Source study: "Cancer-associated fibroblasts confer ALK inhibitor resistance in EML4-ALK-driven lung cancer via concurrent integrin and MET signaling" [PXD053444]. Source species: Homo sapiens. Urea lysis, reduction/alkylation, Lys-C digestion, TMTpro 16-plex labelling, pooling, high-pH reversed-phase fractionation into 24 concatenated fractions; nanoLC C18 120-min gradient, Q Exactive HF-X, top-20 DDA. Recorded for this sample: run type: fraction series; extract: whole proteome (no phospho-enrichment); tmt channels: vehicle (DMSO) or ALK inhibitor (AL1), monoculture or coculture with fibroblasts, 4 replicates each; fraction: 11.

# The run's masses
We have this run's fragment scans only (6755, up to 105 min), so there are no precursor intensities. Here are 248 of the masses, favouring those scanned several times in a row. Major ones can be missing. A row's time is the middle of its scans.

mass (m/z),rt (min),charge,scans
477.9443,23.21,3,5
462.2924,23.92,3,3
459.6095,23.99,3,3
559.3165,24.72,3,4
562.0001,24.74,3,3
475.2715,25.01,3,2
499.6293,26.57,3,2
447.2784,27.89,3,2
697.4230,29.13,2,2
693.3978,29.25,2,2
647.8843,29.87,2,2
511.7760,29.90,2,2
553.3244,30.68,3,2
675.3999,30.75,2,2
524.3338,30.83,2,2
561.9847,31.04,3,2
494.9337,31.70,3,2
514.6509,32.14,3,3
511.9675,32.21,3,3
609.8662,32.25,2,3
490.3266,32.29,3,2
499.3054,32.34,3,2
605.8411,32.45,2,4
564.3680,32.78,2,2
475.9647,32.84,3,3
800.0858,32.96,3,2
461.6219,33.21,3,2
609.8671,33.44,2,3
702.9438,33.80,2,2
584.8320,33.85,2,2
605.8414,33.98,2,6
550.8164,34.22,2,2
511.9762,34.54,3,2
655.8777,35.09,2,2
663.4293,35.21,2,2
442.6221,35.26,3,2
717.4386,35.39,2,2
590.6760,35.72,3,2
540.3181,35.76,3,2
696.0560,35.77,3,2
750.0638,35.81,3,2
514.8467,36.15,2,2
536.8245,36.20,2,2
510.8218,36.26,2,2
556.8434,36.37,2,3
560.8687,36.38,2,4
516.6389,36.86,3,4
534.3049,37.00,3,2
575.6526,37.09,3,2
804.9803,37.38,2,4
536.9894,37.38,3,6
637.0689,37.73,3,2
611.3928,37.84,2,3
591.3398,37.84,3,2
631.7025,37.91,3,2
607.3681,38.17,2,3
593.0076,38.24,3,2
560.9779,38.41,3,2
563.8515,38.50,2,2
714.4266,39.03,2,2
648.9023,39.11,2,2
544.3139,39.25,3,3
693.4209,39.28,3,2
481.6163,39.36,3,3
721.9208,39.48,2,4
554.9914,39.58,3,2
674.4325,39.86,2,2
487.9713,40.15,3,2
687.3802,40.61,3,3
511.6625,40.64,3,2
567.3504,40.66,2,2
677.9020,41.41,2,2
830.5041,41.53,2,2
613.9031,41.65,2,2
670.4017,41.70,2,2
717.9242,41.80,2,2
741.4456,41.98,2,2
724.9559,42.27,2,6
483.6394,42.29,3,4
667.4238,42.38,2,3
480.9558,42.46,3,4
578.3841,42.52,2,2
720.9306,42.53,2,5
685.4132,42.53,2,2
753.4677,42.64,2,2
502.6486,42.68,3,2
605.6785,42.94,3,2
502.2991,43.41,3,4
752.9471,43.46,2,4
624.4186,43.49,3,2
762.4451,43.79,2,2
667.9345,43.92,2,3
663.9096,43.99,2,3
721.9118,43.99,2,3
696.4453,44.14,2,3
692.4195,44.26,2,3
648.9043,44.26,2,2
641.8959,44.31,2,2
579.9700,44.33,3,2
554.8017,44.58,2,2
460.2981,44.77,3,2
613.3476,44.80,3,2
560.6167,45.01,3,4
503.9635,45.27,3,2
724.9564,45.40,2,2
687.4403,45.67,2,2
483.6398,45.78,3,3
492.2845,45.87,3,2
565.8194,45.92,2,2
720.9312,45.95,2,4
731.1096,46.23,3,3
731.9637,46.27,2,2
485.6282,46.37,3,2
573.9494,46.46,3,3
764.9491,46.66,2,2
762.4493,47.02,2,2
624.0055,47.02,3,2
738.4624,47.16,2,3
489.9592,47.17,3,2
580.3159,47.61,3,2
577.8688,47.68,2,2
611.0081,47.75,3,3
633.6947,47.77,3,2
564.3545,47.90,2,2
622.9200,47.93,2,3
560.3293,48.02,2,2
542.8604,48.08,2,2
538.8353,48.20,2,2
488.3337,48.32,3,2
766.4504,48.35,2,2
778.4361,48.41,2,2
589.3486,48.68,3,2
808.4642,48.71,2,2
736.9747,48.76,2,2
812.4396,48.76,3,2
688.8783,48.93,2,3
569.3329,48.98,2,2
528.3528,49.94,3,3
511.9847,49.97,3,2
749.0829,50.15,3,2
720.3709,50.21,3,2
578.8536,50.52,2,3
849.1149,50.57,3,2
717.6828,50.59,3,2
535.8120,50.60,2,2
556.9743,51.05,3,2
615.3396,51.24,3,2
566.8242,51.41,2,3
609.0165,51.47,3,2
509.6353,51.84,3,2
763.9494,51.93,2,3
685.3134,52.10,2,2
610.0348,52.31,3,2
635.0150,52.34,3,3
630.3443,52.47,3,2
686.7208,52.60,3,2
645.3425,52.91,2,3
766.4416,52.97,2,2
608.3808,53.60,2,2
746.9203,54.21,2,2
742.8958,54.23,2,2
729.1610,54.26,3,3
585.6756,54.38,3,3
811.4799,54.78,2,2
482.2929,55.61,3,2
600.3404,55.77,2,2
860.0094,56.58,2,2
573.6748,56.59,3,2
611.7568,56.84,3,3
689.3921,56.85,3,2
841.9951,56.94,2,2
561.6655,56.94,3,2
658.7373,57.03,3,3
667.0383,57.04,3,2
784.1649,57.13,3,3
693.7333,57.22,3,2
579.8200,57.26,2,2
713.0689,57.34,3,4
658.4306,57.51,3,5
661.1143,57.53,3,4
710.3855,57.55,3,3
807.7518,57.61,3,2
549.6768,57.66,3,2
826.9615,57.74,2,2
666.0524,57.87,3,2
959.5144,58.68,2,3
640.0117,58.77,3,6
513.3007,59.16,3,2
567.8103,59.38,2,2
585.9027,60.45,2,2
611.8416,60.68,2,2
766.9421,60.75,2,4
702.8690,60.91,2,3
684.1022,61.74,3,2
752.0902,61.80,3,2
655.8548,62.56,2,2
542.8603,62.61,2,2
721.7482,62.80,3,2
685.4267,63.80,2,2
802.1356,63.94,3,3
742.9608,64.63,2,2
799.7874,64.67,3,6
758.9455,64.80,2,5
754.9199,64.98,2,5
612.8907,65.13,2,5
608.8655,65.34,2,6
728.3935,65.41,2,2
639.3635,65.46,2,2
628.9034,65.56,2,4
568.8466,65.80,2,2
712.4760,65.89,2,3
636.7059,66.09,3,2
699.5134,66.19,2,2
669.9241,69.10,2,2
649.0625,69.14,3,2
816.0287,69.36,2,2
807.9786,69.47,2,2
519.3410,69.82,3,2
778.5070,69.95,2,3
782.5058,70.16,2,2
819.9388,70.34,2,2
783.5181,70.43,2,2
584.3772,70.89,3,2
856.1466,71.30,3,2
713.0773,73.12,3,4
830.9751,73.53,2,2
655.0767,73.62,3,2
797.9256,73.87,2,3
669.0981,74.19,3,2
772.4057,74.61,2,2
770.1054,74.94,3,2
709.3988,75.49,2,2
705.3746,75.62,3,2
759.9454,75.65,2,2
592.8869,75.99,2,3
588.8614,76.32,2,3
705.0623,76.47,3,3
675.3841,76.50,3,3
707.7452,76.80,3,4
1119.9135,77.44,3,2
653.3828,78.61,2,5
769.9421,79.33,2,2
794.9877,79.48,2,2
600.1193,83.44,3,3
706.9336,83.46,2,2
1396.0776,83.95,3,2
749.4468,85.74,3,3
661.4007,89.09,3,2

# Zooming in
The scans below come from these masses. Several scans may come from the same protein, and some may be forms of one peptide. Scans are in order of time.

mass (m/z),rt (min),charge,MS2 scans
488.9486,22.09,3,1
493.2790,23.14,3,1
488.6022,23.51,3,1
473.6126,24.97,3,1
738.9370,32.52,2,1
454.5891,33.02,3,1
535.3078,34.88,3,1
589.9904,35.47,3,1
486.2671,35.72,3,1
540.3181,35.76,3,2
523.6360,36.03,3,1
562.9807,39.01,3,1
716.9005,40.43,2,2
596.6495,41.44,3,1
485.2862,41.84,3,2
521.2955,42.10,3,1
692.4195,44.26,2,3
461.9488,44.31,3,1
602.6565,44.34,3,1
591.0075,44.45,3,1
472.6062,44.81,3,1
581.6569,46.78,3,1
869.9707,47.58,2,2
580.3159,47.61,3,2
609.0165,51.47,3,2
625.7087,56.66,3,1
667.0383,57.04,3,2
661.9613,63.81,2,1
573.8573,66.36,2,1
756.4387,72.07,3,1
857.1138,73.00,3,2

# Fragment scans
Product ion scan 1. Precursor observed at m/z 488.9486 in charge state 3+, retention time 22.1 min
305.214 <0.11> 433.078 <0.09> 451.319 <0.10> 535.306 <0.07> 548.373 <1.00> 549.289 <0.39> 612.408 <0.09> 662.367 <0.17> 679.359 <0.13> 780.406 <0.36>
What each peak is: y1 +K[TMTpro] at 451.319, y2 +P at 548.373, b2 +[TMTpro]-TE at 535.306, b4 +SG at 679.359, b5 +T at 780.406, cleaved tag at 305.214
Possible sequences:
  [TMTpro]-TESGTHPK[TMTpro] (very strong)
Protein: ATP-dependent RNA helicase SUPV3L1, mitochondrial (SUPV3L1, Q8IYB8)

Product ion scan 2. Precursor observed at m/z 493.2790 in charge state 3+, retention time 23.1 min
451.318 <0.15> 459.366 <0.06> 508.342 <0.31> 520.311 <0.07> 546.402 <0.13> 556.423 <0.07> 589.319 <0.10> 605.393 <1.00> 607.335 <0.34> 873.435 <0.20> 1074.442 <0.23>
What each peak is: y1 +K[TMTpro] at 451.318, y2 +G at 508.342, y3 +P at 605.393, b3 +[TMTpro]-TNS at 607.335, b5 +HE at 873.435, b3-H2O at 589.319
Possible sequences:
  [TMTpro]-TNSHEPGK[TMTpro] (very strong)
Protein: E3 ubiquitin-protein ligase makorin-2 (MKRN2, Q9H000)

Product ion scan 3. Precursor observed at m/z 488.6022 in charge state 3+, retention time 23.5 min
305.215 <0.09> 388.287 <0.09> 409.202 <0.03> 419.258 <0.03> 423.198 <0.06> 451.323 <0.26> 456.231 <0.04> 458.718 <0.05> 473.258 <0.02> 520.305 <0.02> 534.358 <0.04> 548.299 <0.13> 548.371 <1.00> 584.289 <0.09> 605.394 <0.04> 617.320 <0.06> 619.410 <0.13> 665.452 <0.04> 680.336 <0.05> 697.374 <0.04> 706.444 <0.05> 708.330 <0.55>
What each peak is: y1 +K[TMTpro] at 451.323, y2 +P at 548.371, y3 +A at 619.410, b2 +[TMTpro]-GG at 419.258, b3 +E at 548.299, b4 +C[Carbamidomethyl] at 708.330, b5++ +H at 423.198, b6++ +A at 458.718, a3 at 520.305, a4 at 680.336, cleaved tag at 305.215
Possible sequences:
  [TMTpro]-GGEC[Carbamidomethyl]HAPK[TMTpro] (very strong)
Protein: E3 ubiquitin-protein ligase RNF25 (RNF25, Q96BH1)

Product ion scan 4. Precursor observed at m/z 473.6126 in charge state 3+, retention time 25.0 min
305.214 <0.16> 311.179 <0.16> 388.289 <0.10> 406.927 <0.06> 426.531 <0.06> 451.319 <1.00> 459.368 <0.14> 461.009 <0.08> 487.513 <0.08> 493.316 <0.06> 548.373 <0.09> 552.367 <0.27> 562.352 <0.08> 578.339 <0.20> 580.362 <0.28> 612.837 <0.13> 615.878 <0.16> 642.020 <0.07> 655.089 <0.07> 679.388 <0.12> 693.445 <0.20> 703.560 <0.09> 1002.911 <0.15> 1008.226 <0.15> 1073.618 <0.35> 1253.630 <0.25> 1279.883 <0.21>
What each peak is: no ion series assigned
Possible sequences: not identified

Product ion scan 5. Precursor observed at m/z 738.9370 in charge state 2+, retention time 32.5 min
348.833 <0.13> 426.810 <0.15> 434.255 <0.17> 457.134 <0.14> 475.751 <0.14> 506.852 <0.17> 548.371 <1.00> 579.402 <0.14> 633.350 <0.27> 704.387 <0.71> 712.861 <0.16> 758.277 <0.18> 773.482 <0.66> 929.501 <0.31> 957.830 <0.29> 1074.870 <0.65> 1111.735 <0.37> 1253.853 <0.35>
What each peak is: y2 +PK[TMTpro] at 548.371, y4 +PQ at 773.482, b1 +[TMTpro]-E at 434.255, b4 +GAA at 633.350, b5 +A at 704.387, b7 +PQ at 929.501
Possible sequences:
  [TMTpro]-EGAAAPQPK[TMTpro] (very strong)
Protein: Inactive rhomboid protein 1 (RHBDF1, Q96CC6)

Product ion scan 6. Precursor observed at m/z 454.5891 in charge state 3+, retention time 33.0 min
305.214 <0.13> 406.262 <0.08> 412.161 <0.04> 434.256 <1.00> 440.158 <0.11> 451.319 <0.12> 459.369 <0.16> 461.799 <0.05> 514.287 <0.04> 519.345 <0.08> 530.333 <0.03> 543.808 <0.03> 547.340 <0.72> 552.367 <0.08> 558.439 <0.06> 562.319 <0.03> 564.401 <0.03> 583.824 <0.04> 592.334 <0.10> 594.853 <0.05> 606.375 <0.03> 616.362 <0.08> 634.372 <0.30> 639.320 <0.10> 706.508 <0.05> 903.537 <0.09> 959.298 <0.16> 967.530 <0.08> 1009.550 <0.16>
What each peak is: y1 +K[TMTpro] at 451.319, y2 +T at 552.367, y5++ +IRT at 461.799, y6++ +H at 530.333, y7++ +E at 594.853, b3 +[Acetyl]-MEH at 440.158, a3 at 412.161, cleaved tag at 305.214
Possible sequences:
  [Acetyl]-MEHIRTTK[TMTpro] (strong)
Protein: Phosphatidylinositol-3,5-bisphosphate 3-phosphatase MTMR6 (MTMR6, Q9Y217)

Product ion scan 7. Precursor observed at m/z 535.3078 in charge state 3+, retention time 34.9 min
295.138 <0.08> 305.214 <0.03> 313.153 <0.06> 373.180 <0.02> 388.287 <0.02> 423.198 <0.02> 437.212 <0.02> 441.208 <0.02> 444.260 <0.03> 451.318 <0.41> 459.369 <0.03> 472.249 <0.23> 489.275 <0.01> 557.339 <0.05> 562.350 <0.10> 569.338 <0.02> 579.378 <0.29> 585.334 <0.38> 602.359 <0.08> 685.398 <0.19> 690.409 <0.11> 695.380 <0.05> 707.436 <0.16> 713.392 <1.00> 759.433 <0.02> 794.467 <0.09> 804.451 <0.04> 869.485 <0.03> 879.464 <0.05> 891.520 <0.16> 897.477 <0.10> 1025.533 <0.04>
What each peak is: y1 +K[TMTpro] at 451.318, y2 +Q at 579.378, y3 +Q at 707.436, y4 +S at 794.467, y5 +P at 891.520, b3 +[Acetyl]-SRS at 373.180, b4 +V at 472.249, b5 +L at 585.334, b6 +Q at 713.392, b8 +PS at 897.477, b9 +Q at 1025.533, y2-NH3 at 562.350, y3-NH3 at 690.409, b6-H2O at 695.380, b8-H2O at 879.464, a5 at 557.339, a6 at 685.398, a8 at 869.485, int. QPSQ at 441.208, cleaved tag at 305.214
Possible sequences:
  [Acetyl]-SRSVLQPSQQK[TMTpro] (very strong)
Protein: Nck-associated protein 1 (NCKAP1, Q9Y2A7)

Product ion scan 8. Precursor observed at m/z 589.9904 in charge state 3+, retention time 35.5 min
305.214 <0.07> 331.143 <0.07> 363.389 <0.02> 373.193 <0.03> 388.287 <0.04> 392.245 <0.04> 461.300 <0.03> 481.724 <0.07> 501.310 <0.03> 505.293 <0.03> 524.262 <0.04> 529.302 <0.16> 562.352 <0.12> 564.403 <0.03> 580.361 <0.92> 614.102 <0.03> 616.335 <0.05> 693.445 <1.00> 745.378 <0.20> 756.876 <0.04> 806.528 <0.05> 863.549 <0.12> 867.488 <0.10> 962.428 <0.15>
What each peak is: y2 +EK[TMTpro] at 580.361, y3 +I at 693.445, y4 +I at 806.528, y5 +G at 863.549, b1 +[TMTpro]-S at 392.245, b2 +H at 529.302, b3 +S at 616.335, b4 +E at 745.378, b4++ at 373.193, b6 +C[Carbamidomethyl]G at 962.428, y2-H2O at 562.352, a2 at 501.310, int. C[Carbamidomethyl]GI at 331.143, cleaved tag at 305.214
Possible sequences:
  [TMTpro]-SHSEC[Carbamidomethyl]GIIEK[TMTpro] (very strong)
Protein: Probable ATP-dependent RNA helicase DDX20 (DDX20, Q9UHI6)

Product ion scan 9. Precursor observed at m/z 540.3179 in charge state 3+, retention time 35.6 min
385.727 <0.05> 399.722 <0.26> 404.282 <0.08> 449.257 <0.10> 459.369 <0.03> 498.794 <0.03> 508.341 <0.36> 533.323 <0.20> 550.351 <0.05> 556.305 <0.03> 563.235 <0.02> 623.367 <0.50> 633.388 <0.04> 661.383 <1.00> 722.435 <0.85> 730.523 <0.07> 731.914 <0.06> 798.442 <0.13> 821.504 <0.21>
What each peak is: y2 +GK[TMTpro] at 508.341, y3 +D at 623.367, y4 +V at 722.435, y5 +V at 821.504, b1 +[TMTpro]-V at 404.282, b2 +E at 533.323, b3 +Q at 661.383, b4 +H at 798.442, b4++ at 399.722, b5++ +V at 449.257, b6++ +V at 498.794, b7++ +D at 556.305, a3 at 633.388
Possible sequences:
  [TMTpro]-VEQHVVDGK[TMTpro] (very strong)
Protein: RNA-splicing ligase RtcB homolog (RTCB, Q9Y3I0)

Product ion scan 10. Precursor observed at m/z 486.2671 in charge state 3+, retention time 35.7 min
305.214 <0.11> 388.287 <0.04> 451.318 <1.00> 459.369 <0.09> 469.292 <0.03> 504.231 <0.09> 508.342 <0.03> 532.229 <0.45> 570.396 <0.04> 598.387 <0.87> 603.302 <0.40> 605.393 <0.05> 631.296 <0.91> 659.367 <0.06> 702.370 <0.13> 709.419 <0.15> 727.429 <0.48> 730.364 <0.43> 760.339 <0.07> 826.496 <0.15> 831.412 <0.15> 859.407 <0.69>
What each peak is: y1 +K[TMTpro] at 451.318, y2 +F at 598.387, y3 +E at 727.429, y4 +V at 826.496, b5 at 532.229, b6 +V at 631.296, b7 +V at 730.364, b8 +E at 859.407, y3-H2O at 709.419, a5 at 504.231, a6 at 603.302, a7 at 702.370, a8 at 831.412, cleaved tag at 305.214
Possible sequences:
  SRGC[Carbamidomethyl]AVVEFK[TMTpro] (very strong)
Protein: Heterogeneous nuclear ribonucleoprotein M (HNRNPM, P52272)

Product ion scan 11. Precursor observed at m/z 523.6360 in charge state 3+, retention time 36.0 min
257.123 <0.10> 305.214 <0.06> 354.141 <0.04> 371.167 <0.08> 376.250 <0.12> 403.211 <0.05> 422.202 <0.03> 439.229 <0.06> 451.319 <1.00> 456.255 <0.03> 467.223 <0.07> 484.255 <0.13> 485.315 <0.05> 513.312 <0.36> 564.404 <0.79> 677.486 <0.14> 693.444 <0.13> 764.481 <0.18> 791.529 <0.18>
What each peak is: y1 +K[TMTpro] at 451.319, y2 +I at 564.404, y3 +E at 693.444, y4 +A at 764.481, b1 +[TMTpro]-A at 376.250, b2 +H at 513.312, b4++ +YE at 403.211, a2 at 485.315, cleaved tag at 305.214
Possible sequences:
  [TMTpro]-AHYEAEIK[TMTpro] (very strong)
Protein: Glomulin (GLMN, Q92990)

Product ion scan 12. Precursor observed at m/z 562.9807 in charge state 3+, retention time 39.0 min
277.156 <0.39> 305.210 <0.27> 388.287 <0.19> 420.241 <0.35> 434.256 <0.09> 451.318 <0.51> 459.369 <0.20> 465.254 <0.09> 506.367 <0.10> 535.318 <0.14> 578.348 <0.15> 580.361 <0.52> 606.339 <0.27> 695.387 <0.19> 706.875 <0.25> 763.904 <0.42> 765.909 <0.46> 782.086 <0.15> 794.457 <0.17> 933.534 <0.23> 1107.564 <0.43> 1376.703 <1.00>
What each peak is: y1 +K[TMTpro] at 451.318, y2 +E at 580.361, y3 +D at 695.387, y4 +V at 794.457, b1 +[TMTpro]-D at 420.241, b3 +SV at 606.339, b7 at 1107.564, y5-NH3 at 933.534, a3 at 578.348
Possible sequences:
  [TMTpro]-DSVMRVDEK[TMTpro] (very strong)
Protein: Talin-2 (TLN2, Q9Y4G6)

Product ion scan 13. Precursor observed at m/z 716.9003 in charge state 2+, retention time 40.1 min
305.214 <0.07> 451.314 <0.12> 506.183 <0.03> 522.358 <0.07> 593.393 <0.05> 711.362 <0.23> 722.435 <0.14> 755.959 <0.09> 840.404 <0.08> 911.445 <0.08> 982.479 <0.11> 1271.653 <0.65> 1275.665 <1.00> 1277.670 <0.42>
What each peak is: y2 +AK[TMTpro] at 522.358, y3 +A at 593.393, y4 +E at 722.435, b4 at 711.362, b5 +E at 840.404, b6 +A at 911.445, b7 +A at 982.479, cleaved tag at 305.214
Possible sequences:
  [TMTpro]-GSFDEAAK[TMTpro] (very strong)
Protein: Superkiller complex protein 3 (SKIC3, Q6PGP7)

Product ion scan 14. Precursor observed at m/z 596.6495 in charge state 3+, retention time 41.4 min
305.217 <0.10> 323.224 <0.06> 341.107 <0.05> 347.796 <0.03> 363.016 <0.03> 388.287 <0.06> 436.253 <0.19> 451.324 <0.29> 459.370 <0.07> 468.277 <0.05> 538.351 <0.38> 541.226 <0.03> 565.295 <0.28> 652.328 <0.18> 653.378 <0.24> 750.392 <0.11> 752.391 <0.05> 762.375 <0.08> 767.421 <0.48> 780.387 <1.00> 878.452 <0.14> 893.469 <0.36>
What each peak is: y1 +K[TMTpro] at 451.324, y2 +S at 538.351, y3 +D at 653.378, y4 +N at 767.421, b1 +[TMTpro]-M at 436.253, b2 +E at 565.295, b3 +S at 652.328, b4 +Q at 780.387, b5 +L at 893.469, y4-NH3 at 750.392, y5-NH3 at 878.452, b4-H2O at 762.375, a4 at 752.391
Possible sequences:
  [TMTpro]-MESQLQNDSK[TMTpro] (strong)
Protein: Structural maintenance of chromosomes protein 4 (SMC4, Q9NTJ3)

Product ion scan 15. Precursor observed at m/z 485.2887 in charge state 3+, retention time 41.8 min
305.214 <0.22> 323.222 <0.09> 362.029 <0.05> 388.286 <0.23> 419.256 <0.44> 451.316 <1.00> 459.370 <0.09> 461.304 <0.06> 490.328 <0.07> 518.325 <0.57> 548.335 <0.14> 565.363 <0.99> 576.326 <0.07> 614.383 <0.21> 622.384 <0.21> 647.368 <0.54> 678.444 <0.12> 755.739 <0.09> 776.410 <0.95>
What each peak is: y1 +K[TMTpro] at 451.316, y2 +N at 565.363, y3 +L at 678.444, b1 +[TMTpro]-N at 419.256, b2 +V at 518.325, b3 +E at 647.368, b4 +E at 776.410, y2-NH3 at 548.335, a2 at 490.328, cleaved tag at 305.214
Possible sequences:
  [TMTpro]-NVEELNK[TMTpro] (very strong)
Protein: CAP-Gly domain-containing linker protein 1 (CLIP1, P30622)

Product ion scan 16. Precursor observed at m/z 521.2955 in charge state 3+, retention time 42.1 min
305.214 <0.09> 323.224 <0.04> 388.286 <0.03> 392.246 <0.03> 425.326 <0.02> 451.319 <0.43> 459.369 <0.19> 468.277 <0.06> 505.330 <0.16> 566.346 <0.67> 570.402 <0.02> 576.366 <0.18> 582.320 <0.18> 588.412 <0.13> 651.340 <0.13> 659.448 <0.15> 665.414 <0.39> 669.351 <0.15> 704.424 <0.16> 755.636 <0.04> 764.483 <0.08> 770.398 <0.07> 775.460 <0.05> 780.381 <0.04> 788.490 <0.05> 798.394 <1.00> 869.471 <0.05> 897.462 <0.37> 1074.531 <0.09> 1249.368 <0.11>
What each peak is: y1 +K[TMTpro] at 451.319, y2 +D at 566.346, y3 +V at 665.414, y4 +V at 764.483, b1 +[TMTpro]-Y at 468.277, b2 +N at 582.320, b3 +S at 669.351, b4 +E at 798.394, b5 +V at 897.462, b3-H2O at 651.340, b4-H2O at 780.381, a4 at 770.398, a5 at 869.471, cleaved tag at 305.214
Possible sequences:
  [TMTpro]-YNSEVVDK[TMTpro] (very strong)
Protein: Nardilysin (NRDC, O43847)

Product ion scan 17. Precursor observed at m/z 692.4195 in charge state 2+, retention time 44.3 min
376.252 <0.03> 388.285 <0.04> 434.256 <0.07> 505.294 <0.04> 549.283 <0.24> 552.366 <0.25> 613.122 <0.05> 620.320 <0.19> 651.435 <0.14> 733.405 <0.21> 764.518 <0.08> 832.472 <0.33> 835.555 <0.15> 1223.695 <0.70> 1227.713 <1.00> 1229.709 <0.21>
What each peak is: y2 +TK[TMTpro] at 552.366, y3 +V at 651.435, y4 +L at 764.518, y5 +A at 835.555, b1 +[TMTpro]-E at 434.256, b2 +D at 549.283, b3 +A at 620.320, b4 +L at 733.405, b5 +V at 832.472
Possible sequences:
  [TMTpro]-EDALVTK[TMTpro] (very strong)
Protein: rRNA 2'-O-methyltransferase fibrillarin (FBL, P22087)

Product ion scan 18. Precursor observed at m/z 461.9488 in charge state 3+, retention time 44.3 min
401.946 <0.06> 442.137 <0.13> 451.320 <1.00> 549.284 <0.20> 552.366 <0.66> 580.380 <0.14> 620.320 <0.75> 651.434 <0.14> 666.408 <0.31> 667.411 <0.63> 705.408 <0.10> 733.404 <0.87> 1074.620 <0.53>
Same neutral mass as scan 17, in a different charge state and at about the same time. Recurring here: that scan's b2, b3, b4, y2 and y3.
What each peak is: y1 +K[TMTpro] at 451.320, y2 +T at 552.366, y3 +V at 651.434, b2 +[TMTpro]-ED at 549.284, b3 +A at 620.320, b4 +L at 733.404, a4 at 705.408
Possible sequences:
  [TMTpro]-EDALVTK[TMTpro] (very strong)
Protein: rRNA 2'-O-methyltransferase fibrillarin (FBL, P22087)

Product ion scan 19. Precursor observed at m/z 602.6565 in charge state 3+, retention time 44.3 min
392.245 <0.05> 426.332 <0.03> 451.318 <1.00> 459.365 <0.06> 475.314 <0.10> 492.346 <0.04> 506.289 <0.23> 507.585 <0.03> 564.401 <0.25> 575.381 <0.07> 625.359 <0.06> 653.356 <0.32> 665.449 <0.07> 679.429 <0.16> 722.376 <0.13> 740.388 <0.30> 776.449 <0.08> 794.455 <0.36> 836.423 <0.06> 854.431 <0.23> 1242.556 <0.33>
What each peak is: y1 +K[TMTpro] at 451.318, y2 +I at 564.401, y3 +D at 679.429, y4 +D at 794.455, b1 +[TMTpro]-S at 392.245, b2 +N at 506.289, b3 +F at 653.356, b4 +S at 740.388, b5 +N at 854.431, b9 at 1242.556, y4-H2O at 776.449, b4-H2O at 722.376, b5-H2O at 836.423, a3 at 625.359
Possible sequences:
  [TMTpro]-SNFSNSADDIK[TMTpro] (very strong)
Protein: Chromobox protein homolog 5 (CBX5, P45973)

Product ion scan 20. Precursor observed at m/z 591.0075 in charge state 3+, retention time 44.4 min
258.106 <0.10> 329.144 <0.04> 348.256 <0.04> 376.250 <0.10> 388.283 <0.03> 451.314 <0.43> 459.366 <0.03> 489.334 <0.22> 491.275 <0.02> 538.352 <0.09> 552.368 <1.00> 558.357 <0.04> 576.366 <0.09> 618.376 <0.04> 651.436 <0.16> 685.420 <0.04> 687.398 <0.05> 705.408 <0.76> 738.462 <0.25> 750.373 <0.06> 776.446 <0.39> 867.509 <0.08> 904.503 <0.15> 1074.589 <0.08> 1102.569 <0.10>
What each peak is: y2 +TK[TMTpro] at 552.368, y3 +V at 651.436, y4 +S at 738.462, y5 +E at 867.509, b1 +[TMTpro]-A at 376.250, b2 +I at 489.334, b3 +S at 576.366, b4 +E at 705.408, b5 +A at 776.446, b6 +Q at 904.503, b3-H2O at 558.357, b4-H2O at 687.398, b8-H2O at 1102.569, a1 at 348.256, int. QE at 258.106, int. EAQ at 329.144
Possible sequences:
  [TMTpro]-AISEAQESVTK[TMTpro] (very strong)
Protein: Zinc finger CCCH domain-containing protein 14 (ZC3H14, Q6PJT7)

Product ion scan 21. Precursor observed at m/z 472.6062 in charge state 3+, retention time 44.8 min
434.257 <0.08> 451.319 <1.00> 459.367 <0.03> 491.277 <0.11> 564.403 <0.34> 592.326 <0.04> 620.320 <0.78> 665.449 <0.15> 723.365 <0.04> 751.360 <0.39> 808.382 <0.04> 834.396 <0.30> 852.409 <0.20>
What each peak is: y1 +K[TMTpro] at 451.319, y2 +L at 564.403, y3 +T at 665.449, b1 +[TMTpro]-E at 434.257, b2 +G at 491.277, b3 +E at 620.320, b4 +M at 751.360, b5 +T at 852.409, b5-H2O at 834.396, a3 at 592.326, a4 at 723.365
Possible sequences:
  [TMTpro]-EGEMTLK[TMTpro] (very strong)
Protein: Proteasome subunit alpha type-4 (PSMA4, P25789)

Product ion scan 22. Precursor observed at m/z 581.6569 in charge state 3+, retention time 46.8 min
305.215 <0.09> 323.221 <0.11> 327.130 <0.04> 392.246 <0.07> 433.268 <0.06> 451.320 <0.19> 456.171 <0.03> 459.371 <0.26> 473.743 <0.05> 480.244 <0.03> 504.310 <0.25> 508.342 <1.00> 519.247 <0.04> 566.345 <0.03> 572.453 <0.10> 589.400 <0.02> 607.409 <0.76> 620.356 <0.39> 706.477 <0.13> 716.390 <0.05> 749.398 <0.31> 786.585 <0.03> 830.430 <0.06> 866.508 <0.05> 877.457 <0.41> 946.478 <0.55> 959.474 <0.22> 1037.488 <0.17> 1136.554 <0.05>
What each peak is: y1 +K[TMTpro] at 451.320, y2 +G at 508.342, y3 +V at 607.409, y4 +V at 706.477, y5 +C[Carbamidomethyl] at 866.508, b1 +[TMTpro]-S at 392.246, b3 +LD at 620.356, b4 +E at 749.398, b5 +Q at 877.457, b6 +C[Carbamidomethyl] at 1037.488, b7 +V at 1136.554, y3-H2O at 589.400, cleaved tag at 305.215
Possible sequences:
  [TMTpro]-SLDEQC[Carbamidomethyl]VVGK[TMTpro] (very strong)
Protein: Phospholipid scramblase 1 (PLSCR1, O15162)

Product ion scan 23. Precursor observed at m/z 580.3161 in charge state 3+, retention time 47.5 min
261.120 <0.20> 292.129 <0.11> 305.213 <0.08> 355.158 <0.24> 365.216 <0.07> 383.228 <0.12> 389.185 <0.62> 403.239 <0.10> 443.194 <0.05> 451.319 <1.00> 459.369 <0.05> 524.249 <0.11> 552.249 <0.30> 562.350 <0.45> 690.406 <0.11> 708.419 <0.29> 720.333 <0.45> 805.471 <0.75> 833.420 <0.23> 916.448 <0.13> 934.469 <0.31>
What each peak is: y1 +K[TMTpro] at 451.319, y3 +EQ at 708.419, y4 +P at 805.471, y4++ at 403.239, b2 +PY at 261.120, b3 +Q at 389.185, b4 +Y at 552.249, b6 +PA at 720.333, b7 +L at 833.420, b8 +T at 934.469, y2-NH3 at 562.350, y3-H2O at 690.406, b8-H2O at 916.448, a4 at 524.249, int. YQ at 292.129, int. PEQ at 355.158, int. PALT at 383.228, cleaved tag at 305.213
Possible sequences:
  PYQYPALTPEQK[TMTpro] (very strong)
Protein: Fructose-bisphosphate aldolase A (ALDOA, P04075)

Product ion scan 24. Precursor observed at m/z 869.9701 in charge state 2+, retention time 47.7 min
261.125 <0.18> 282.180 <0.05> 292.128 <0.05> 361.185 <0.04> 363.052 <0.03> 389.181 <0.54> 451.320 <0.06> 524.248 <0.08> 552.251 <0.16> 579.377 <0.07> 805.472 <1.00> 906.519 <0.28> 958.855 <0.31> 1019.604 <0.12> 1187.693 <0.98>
The same neutral mass as scan 23, in a different charge state and at about the same time. Shared peaks include scan 23's b2, b3, y1 and y4.
What each peak is: y1 +K[TMTpro] at 451.320, y2 +Q at 579.377, y4 +PE at 805.472, y5 +T at 906.519, y6 +L at 1019.604, y8 +PA at 1187.693, b2 +PY at 261.125, b3 +Q at 389.181, a3 at 361.185, int. PAL at 282.180, int. YQ at 292.128
Possible sequences:
  PYQYPALTPEQK[TMTpro] (very strong)
Protein: Fructose-bisphosphate aldolase A (ALDOA, P04075)

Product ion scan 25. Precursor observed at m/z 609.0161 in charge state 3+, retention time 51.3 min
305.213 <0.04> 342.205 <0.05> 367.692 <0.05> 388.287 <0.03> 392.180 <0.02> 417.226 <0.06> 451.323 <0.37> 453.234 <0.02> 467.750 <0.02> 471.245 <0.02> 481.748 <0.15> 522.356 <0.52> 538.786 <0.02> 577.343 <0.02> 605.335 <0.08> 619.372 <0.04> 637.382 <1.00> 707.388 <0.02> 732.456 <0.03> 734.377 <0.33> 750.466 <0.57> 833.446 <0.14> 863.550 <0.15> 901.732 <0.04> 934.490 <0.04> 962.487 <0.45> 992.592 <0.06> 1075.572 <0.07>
What each peak is: y1 +K[TMTpro] at 451.323, y2 +A at 522.356, y3 +D at 637.382, y4 +L at 750.466, y5 +I at 863.550, y6 +E at 992.592, b2 +[TMTpro]-HY at 605.335, b3 +E at 734.377, b3++ at 367.692, b4 +V at 833.446, b4++ at 417.226, b5 +E at 962.487, b5++ at 481.748, b6 +I at 1075.572, y3-H2O at 619.372, y4-H2O at 732.456, a2 at 577.343, a5 at 934.490, int. YEV at 392.180, int. EVEI at 471.245, cleaved tag at 305.213
Possible sequences:
  [TMTpro]-HYEVEILDAK[TMTpro] (very strong)
Protein: Very-long-chain enoyl-CoA reductase (TECR, Q9NZ01)

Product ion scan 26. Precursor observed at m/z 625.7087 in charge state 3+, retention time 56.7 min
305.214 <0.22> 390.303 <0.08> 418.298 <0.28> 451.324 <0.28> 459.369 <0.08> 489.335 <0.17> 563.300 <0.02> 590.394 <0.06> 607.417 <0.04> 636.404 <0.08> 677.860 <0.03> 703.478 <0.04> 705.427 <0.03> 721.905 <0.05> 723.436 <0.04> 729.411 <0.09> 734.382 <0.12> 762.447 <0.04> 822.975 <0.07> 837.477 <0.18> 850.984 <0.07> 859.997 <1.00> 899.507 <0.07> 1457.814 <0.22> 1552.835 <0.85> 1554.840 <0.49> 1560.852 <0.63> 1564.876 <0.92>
What each peak is: y1 +K[TMTpro] at 451.324, y2 +R at 607.417, y10 at 1457.814, y10++ at 729.411, b1 +[TMTpro]-L at 418.298, b2 +A at 489.335, b3 +F at 636.404, b4 +S at 723.436, b5 +N at 837.477, y2-NH3 at 590.394, y3-NH3 at 703.478, b4-H2O at 705.427, a1 at 390.303, cleaved tag at 305.214
Possible sequences:
  [TMTpro]-LAFSNFGNLRK[TMTpro] (very strong)
Protein: Liprin-beta-1 (PPFIBP1, Q86W92)

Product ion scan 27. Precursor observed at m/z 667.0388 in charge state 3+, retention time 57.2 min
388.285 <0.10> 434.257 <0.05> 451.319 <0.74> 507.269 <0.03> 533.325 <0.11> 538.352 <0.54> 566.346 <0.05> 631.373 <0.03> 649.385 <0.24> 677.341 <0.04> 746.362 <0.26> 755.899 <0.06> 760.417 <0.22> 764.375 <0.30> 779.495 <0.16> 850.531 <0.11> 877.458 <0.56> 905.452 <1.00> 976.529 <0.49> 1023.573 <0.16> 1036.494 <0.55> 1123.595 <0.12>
What each peak is: y1 +K[TMTpro] at 451.319, y2 +S at 538.352, y4 +IQ at 779.495, y5 +A at 850.531, b1 +[TMTpro]-E at 434.257, b2 +V at 533.325, b5 +DEQ at 905.452, b6 +M at 1036.494, y3-NH3 at 649.385, a5 at 877.458
Possible sequences:
  [TMTpro]-EVDEQMLAIQSK[TMTpro] (very strong)
Protein: Tubulin beta-3 chain (TUBB3, Q13509) (or a close relative)

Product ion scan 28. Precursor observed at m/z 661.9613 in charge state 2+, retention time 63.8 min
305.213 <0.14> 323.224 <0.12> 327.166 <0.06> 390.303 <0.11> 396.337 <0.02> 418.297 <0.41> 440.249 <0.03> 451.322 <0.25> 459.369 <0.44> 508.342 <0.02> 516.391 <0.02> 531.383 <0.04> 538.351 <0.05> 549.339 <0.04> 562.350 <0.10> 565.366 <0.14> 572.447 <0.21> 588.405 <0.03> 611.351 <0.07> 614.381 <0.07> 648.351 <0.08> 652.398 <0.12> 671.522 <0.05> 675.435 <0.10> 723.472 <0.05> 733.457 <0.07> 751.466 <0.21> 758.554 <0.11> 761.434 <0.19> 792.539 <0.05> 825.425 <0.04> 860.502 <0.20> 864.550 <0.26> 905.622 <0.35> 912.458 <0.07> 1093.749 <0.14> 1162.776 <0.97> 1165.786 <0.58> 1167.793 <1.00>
What each peak is: no ion series assigned
Possible sequences: none found

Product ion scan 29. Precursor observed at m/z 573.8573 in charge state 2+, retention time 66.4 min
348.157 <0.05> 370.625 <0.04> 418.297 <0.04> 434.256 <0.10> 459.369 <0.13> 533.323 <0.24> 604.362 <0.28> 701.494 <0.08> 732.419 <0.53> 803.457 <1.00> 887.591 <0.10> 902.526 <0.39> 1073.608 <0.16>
What each peak is: b1 +[TMTpro]-E at 434.256, b2 +V at 533.323, b3 +A at 604.362, b4 +Q at 732.419, b5 +A at 803.457, b6 +V at 902.526
Possible sequences:
  [TMTpro]-EVAQAVLL (very strong)
Protein: Serine palmitoyltransferase 1 (SPTLC1, O15269)

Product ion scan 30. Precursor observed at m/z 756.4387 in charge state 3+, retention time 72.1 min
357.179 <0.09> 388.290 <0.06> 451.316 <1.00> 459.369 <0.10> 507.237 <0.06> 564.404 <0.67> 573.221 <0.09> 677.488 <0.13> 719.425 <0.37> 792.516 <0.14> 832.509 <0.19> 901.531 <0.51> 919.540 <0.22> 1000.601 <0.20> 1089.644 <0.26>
What each peak is: y1 +K[TMTpro] at 451.316, y2 +L at 564.404, y3 +L at 677.488, y4 +D at 792.516, b4 at 719.425, b5 +L at 832.509, b6 +S at 919.540, b8 +VA at 1089.644, b6-H2O at 901.531, b7-H2O at 1000.601, int. QDL at 357.179
Possible sequences:
  [TMTpro]-DVTVLSVAEEQDLLK[TMTpro] (very strong)
Protein: Zinc finger protein 638 (ZNF638, Q14966)

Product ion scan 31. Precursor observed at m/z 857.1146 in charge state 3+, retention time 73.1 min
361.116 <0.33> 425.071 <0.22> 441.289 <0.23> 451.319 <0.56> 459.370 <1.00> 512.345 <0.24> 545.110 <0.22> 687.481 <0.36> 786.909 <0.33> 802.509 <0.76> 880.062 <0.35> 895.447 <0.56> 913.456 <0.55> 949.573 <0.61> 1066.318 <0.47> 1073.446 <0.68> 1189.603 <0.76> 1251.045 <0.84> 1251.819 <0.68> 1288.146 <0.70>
What each peak is: no ion series assigned
Possible sequences: unassigned

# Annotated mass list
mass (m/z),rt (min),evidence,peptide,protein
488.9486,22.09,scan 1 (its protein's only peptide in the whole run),[TMTpro]-TESGTHPK[TMTpro],SUPV3L1 (rests on one peptide)
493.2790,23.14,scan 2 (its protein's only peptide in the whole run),[TMTpro]-TNSHEPGK[TMTpro],MKRN2 (rests on one peptide)
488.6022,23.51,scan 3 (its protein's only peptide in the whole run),[TMTpro]-GGEC[Carbamidomethyl]HAPK[TMTpro],RNF25 (rests on one peptide)
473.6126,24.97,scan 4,no label,-
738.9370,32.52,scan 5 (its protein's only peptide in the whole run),[TMTpro]-EGAAAPQPK[TMTpro],RHBDF1 (rests on one peptide)
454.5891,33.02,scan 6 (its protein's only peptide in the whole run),[Acetyl]-MEHIRTTK[TMTpro],MTMR6 (rests on one peptide)
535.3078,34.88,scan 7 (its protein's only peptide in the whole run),[Acetyl]-SRSVLQPSQQK[TMTpro],NCKAP1 (rests on one peptide)
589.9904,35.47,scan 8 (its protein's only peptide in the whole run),[TMTpro]-SHSEC[Carbamidomethyl]GIIEK[TMTpro],DDX20 (rests on one peptide)
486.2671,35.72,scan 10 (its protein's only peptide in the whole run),SRGC[Carbamidomethyl]AVVEFK[TMTpro],HNRNPM (rests on one peptide)
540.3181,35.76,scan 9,[TMTpro]-VEQHVVDGK[TMTpro],RTCB
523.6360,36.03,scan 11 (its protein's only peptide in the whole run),[TMTpro]-AHYEAEIK[TMTpro],GLMN (rests on one peptide)
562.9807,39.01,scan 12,[TMTpro]-DSVMRVDEK[TMTpro],TLN2
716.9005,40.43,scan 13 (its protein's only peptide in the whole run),[TMTpro]-GSFDEAAK[TMTpro],SKIC3 (rests on one peptide)
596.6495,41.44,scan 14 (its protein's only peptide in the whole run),[TMTpro]-MESQLQNDSK[TMTpro],SMC4 (rests on one peptide)
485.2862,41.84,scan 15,[TMTpro]-NVEELNK[TMTpro],CLIP1
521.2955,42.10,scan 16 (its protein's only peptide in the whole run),[TMTpro]-YNSEVVDK[TMTpro],NRDC (rests on one peptide)
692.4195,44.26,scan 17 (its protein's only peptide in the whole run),[TMTpro]-EDALVTK[TMTpro],FBL (rests on one peptide)
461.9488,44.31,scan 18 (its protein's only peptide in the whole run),[TMTpro]-EDALVTK[TMTpro],FBL (rests on one peptide)
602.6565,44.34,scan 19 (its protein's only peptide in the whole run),[TMTpro]-SNFSNSADDIK[TMTpro],CBX5 (rests on one peptide)
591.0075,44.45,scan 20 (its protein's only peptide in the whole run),[TMTpro]-AISEAQESVTK[TMTpro],ZC3H14 (rests on one peptide)
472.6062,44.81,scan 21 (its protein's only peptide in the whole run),[TMTpro]-EGEMTLK[TMTpro],PSMA4 (rests on one peptide)
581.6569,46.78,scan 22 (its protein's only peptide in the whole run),[TMTpro]-SLDEQC[Carbamidomethyl]VVGK[TMTpro],PLSCR1 (rests on one peptide)
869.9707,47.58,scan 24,PYQYPALTPEQK[TMTpro],ALDOA
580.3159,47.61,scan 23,PYQYPALTPEQK[TMTpro],ALDOA
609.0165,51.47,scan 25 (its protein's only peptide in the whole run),[TMTpro]-HYEVEILDAK[TMTpro],TECR (rests on one peptide)
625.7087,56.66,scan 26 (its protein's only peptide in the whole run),[TMTpro]-LAFSNFGNLRK[TMTpro],PPFIBP1 (rests on one peptide)
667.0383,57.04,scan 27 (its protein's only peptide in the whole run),[TMTpro]-EVDEQMLAIQSK[TMTpro],TUBB3 (or a close relative) (rests on one peptide)
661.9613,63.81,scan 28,no label,-
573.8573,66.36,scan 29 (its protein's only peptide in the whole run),[TMTpro]-EVAQAVLL,SPTLC1 (rests on one peptide)
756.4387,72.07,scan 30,[TMTpro]-DVTVLSVAEEQDLLK[TMTpro],ZNF638
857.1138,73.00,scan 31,no label,-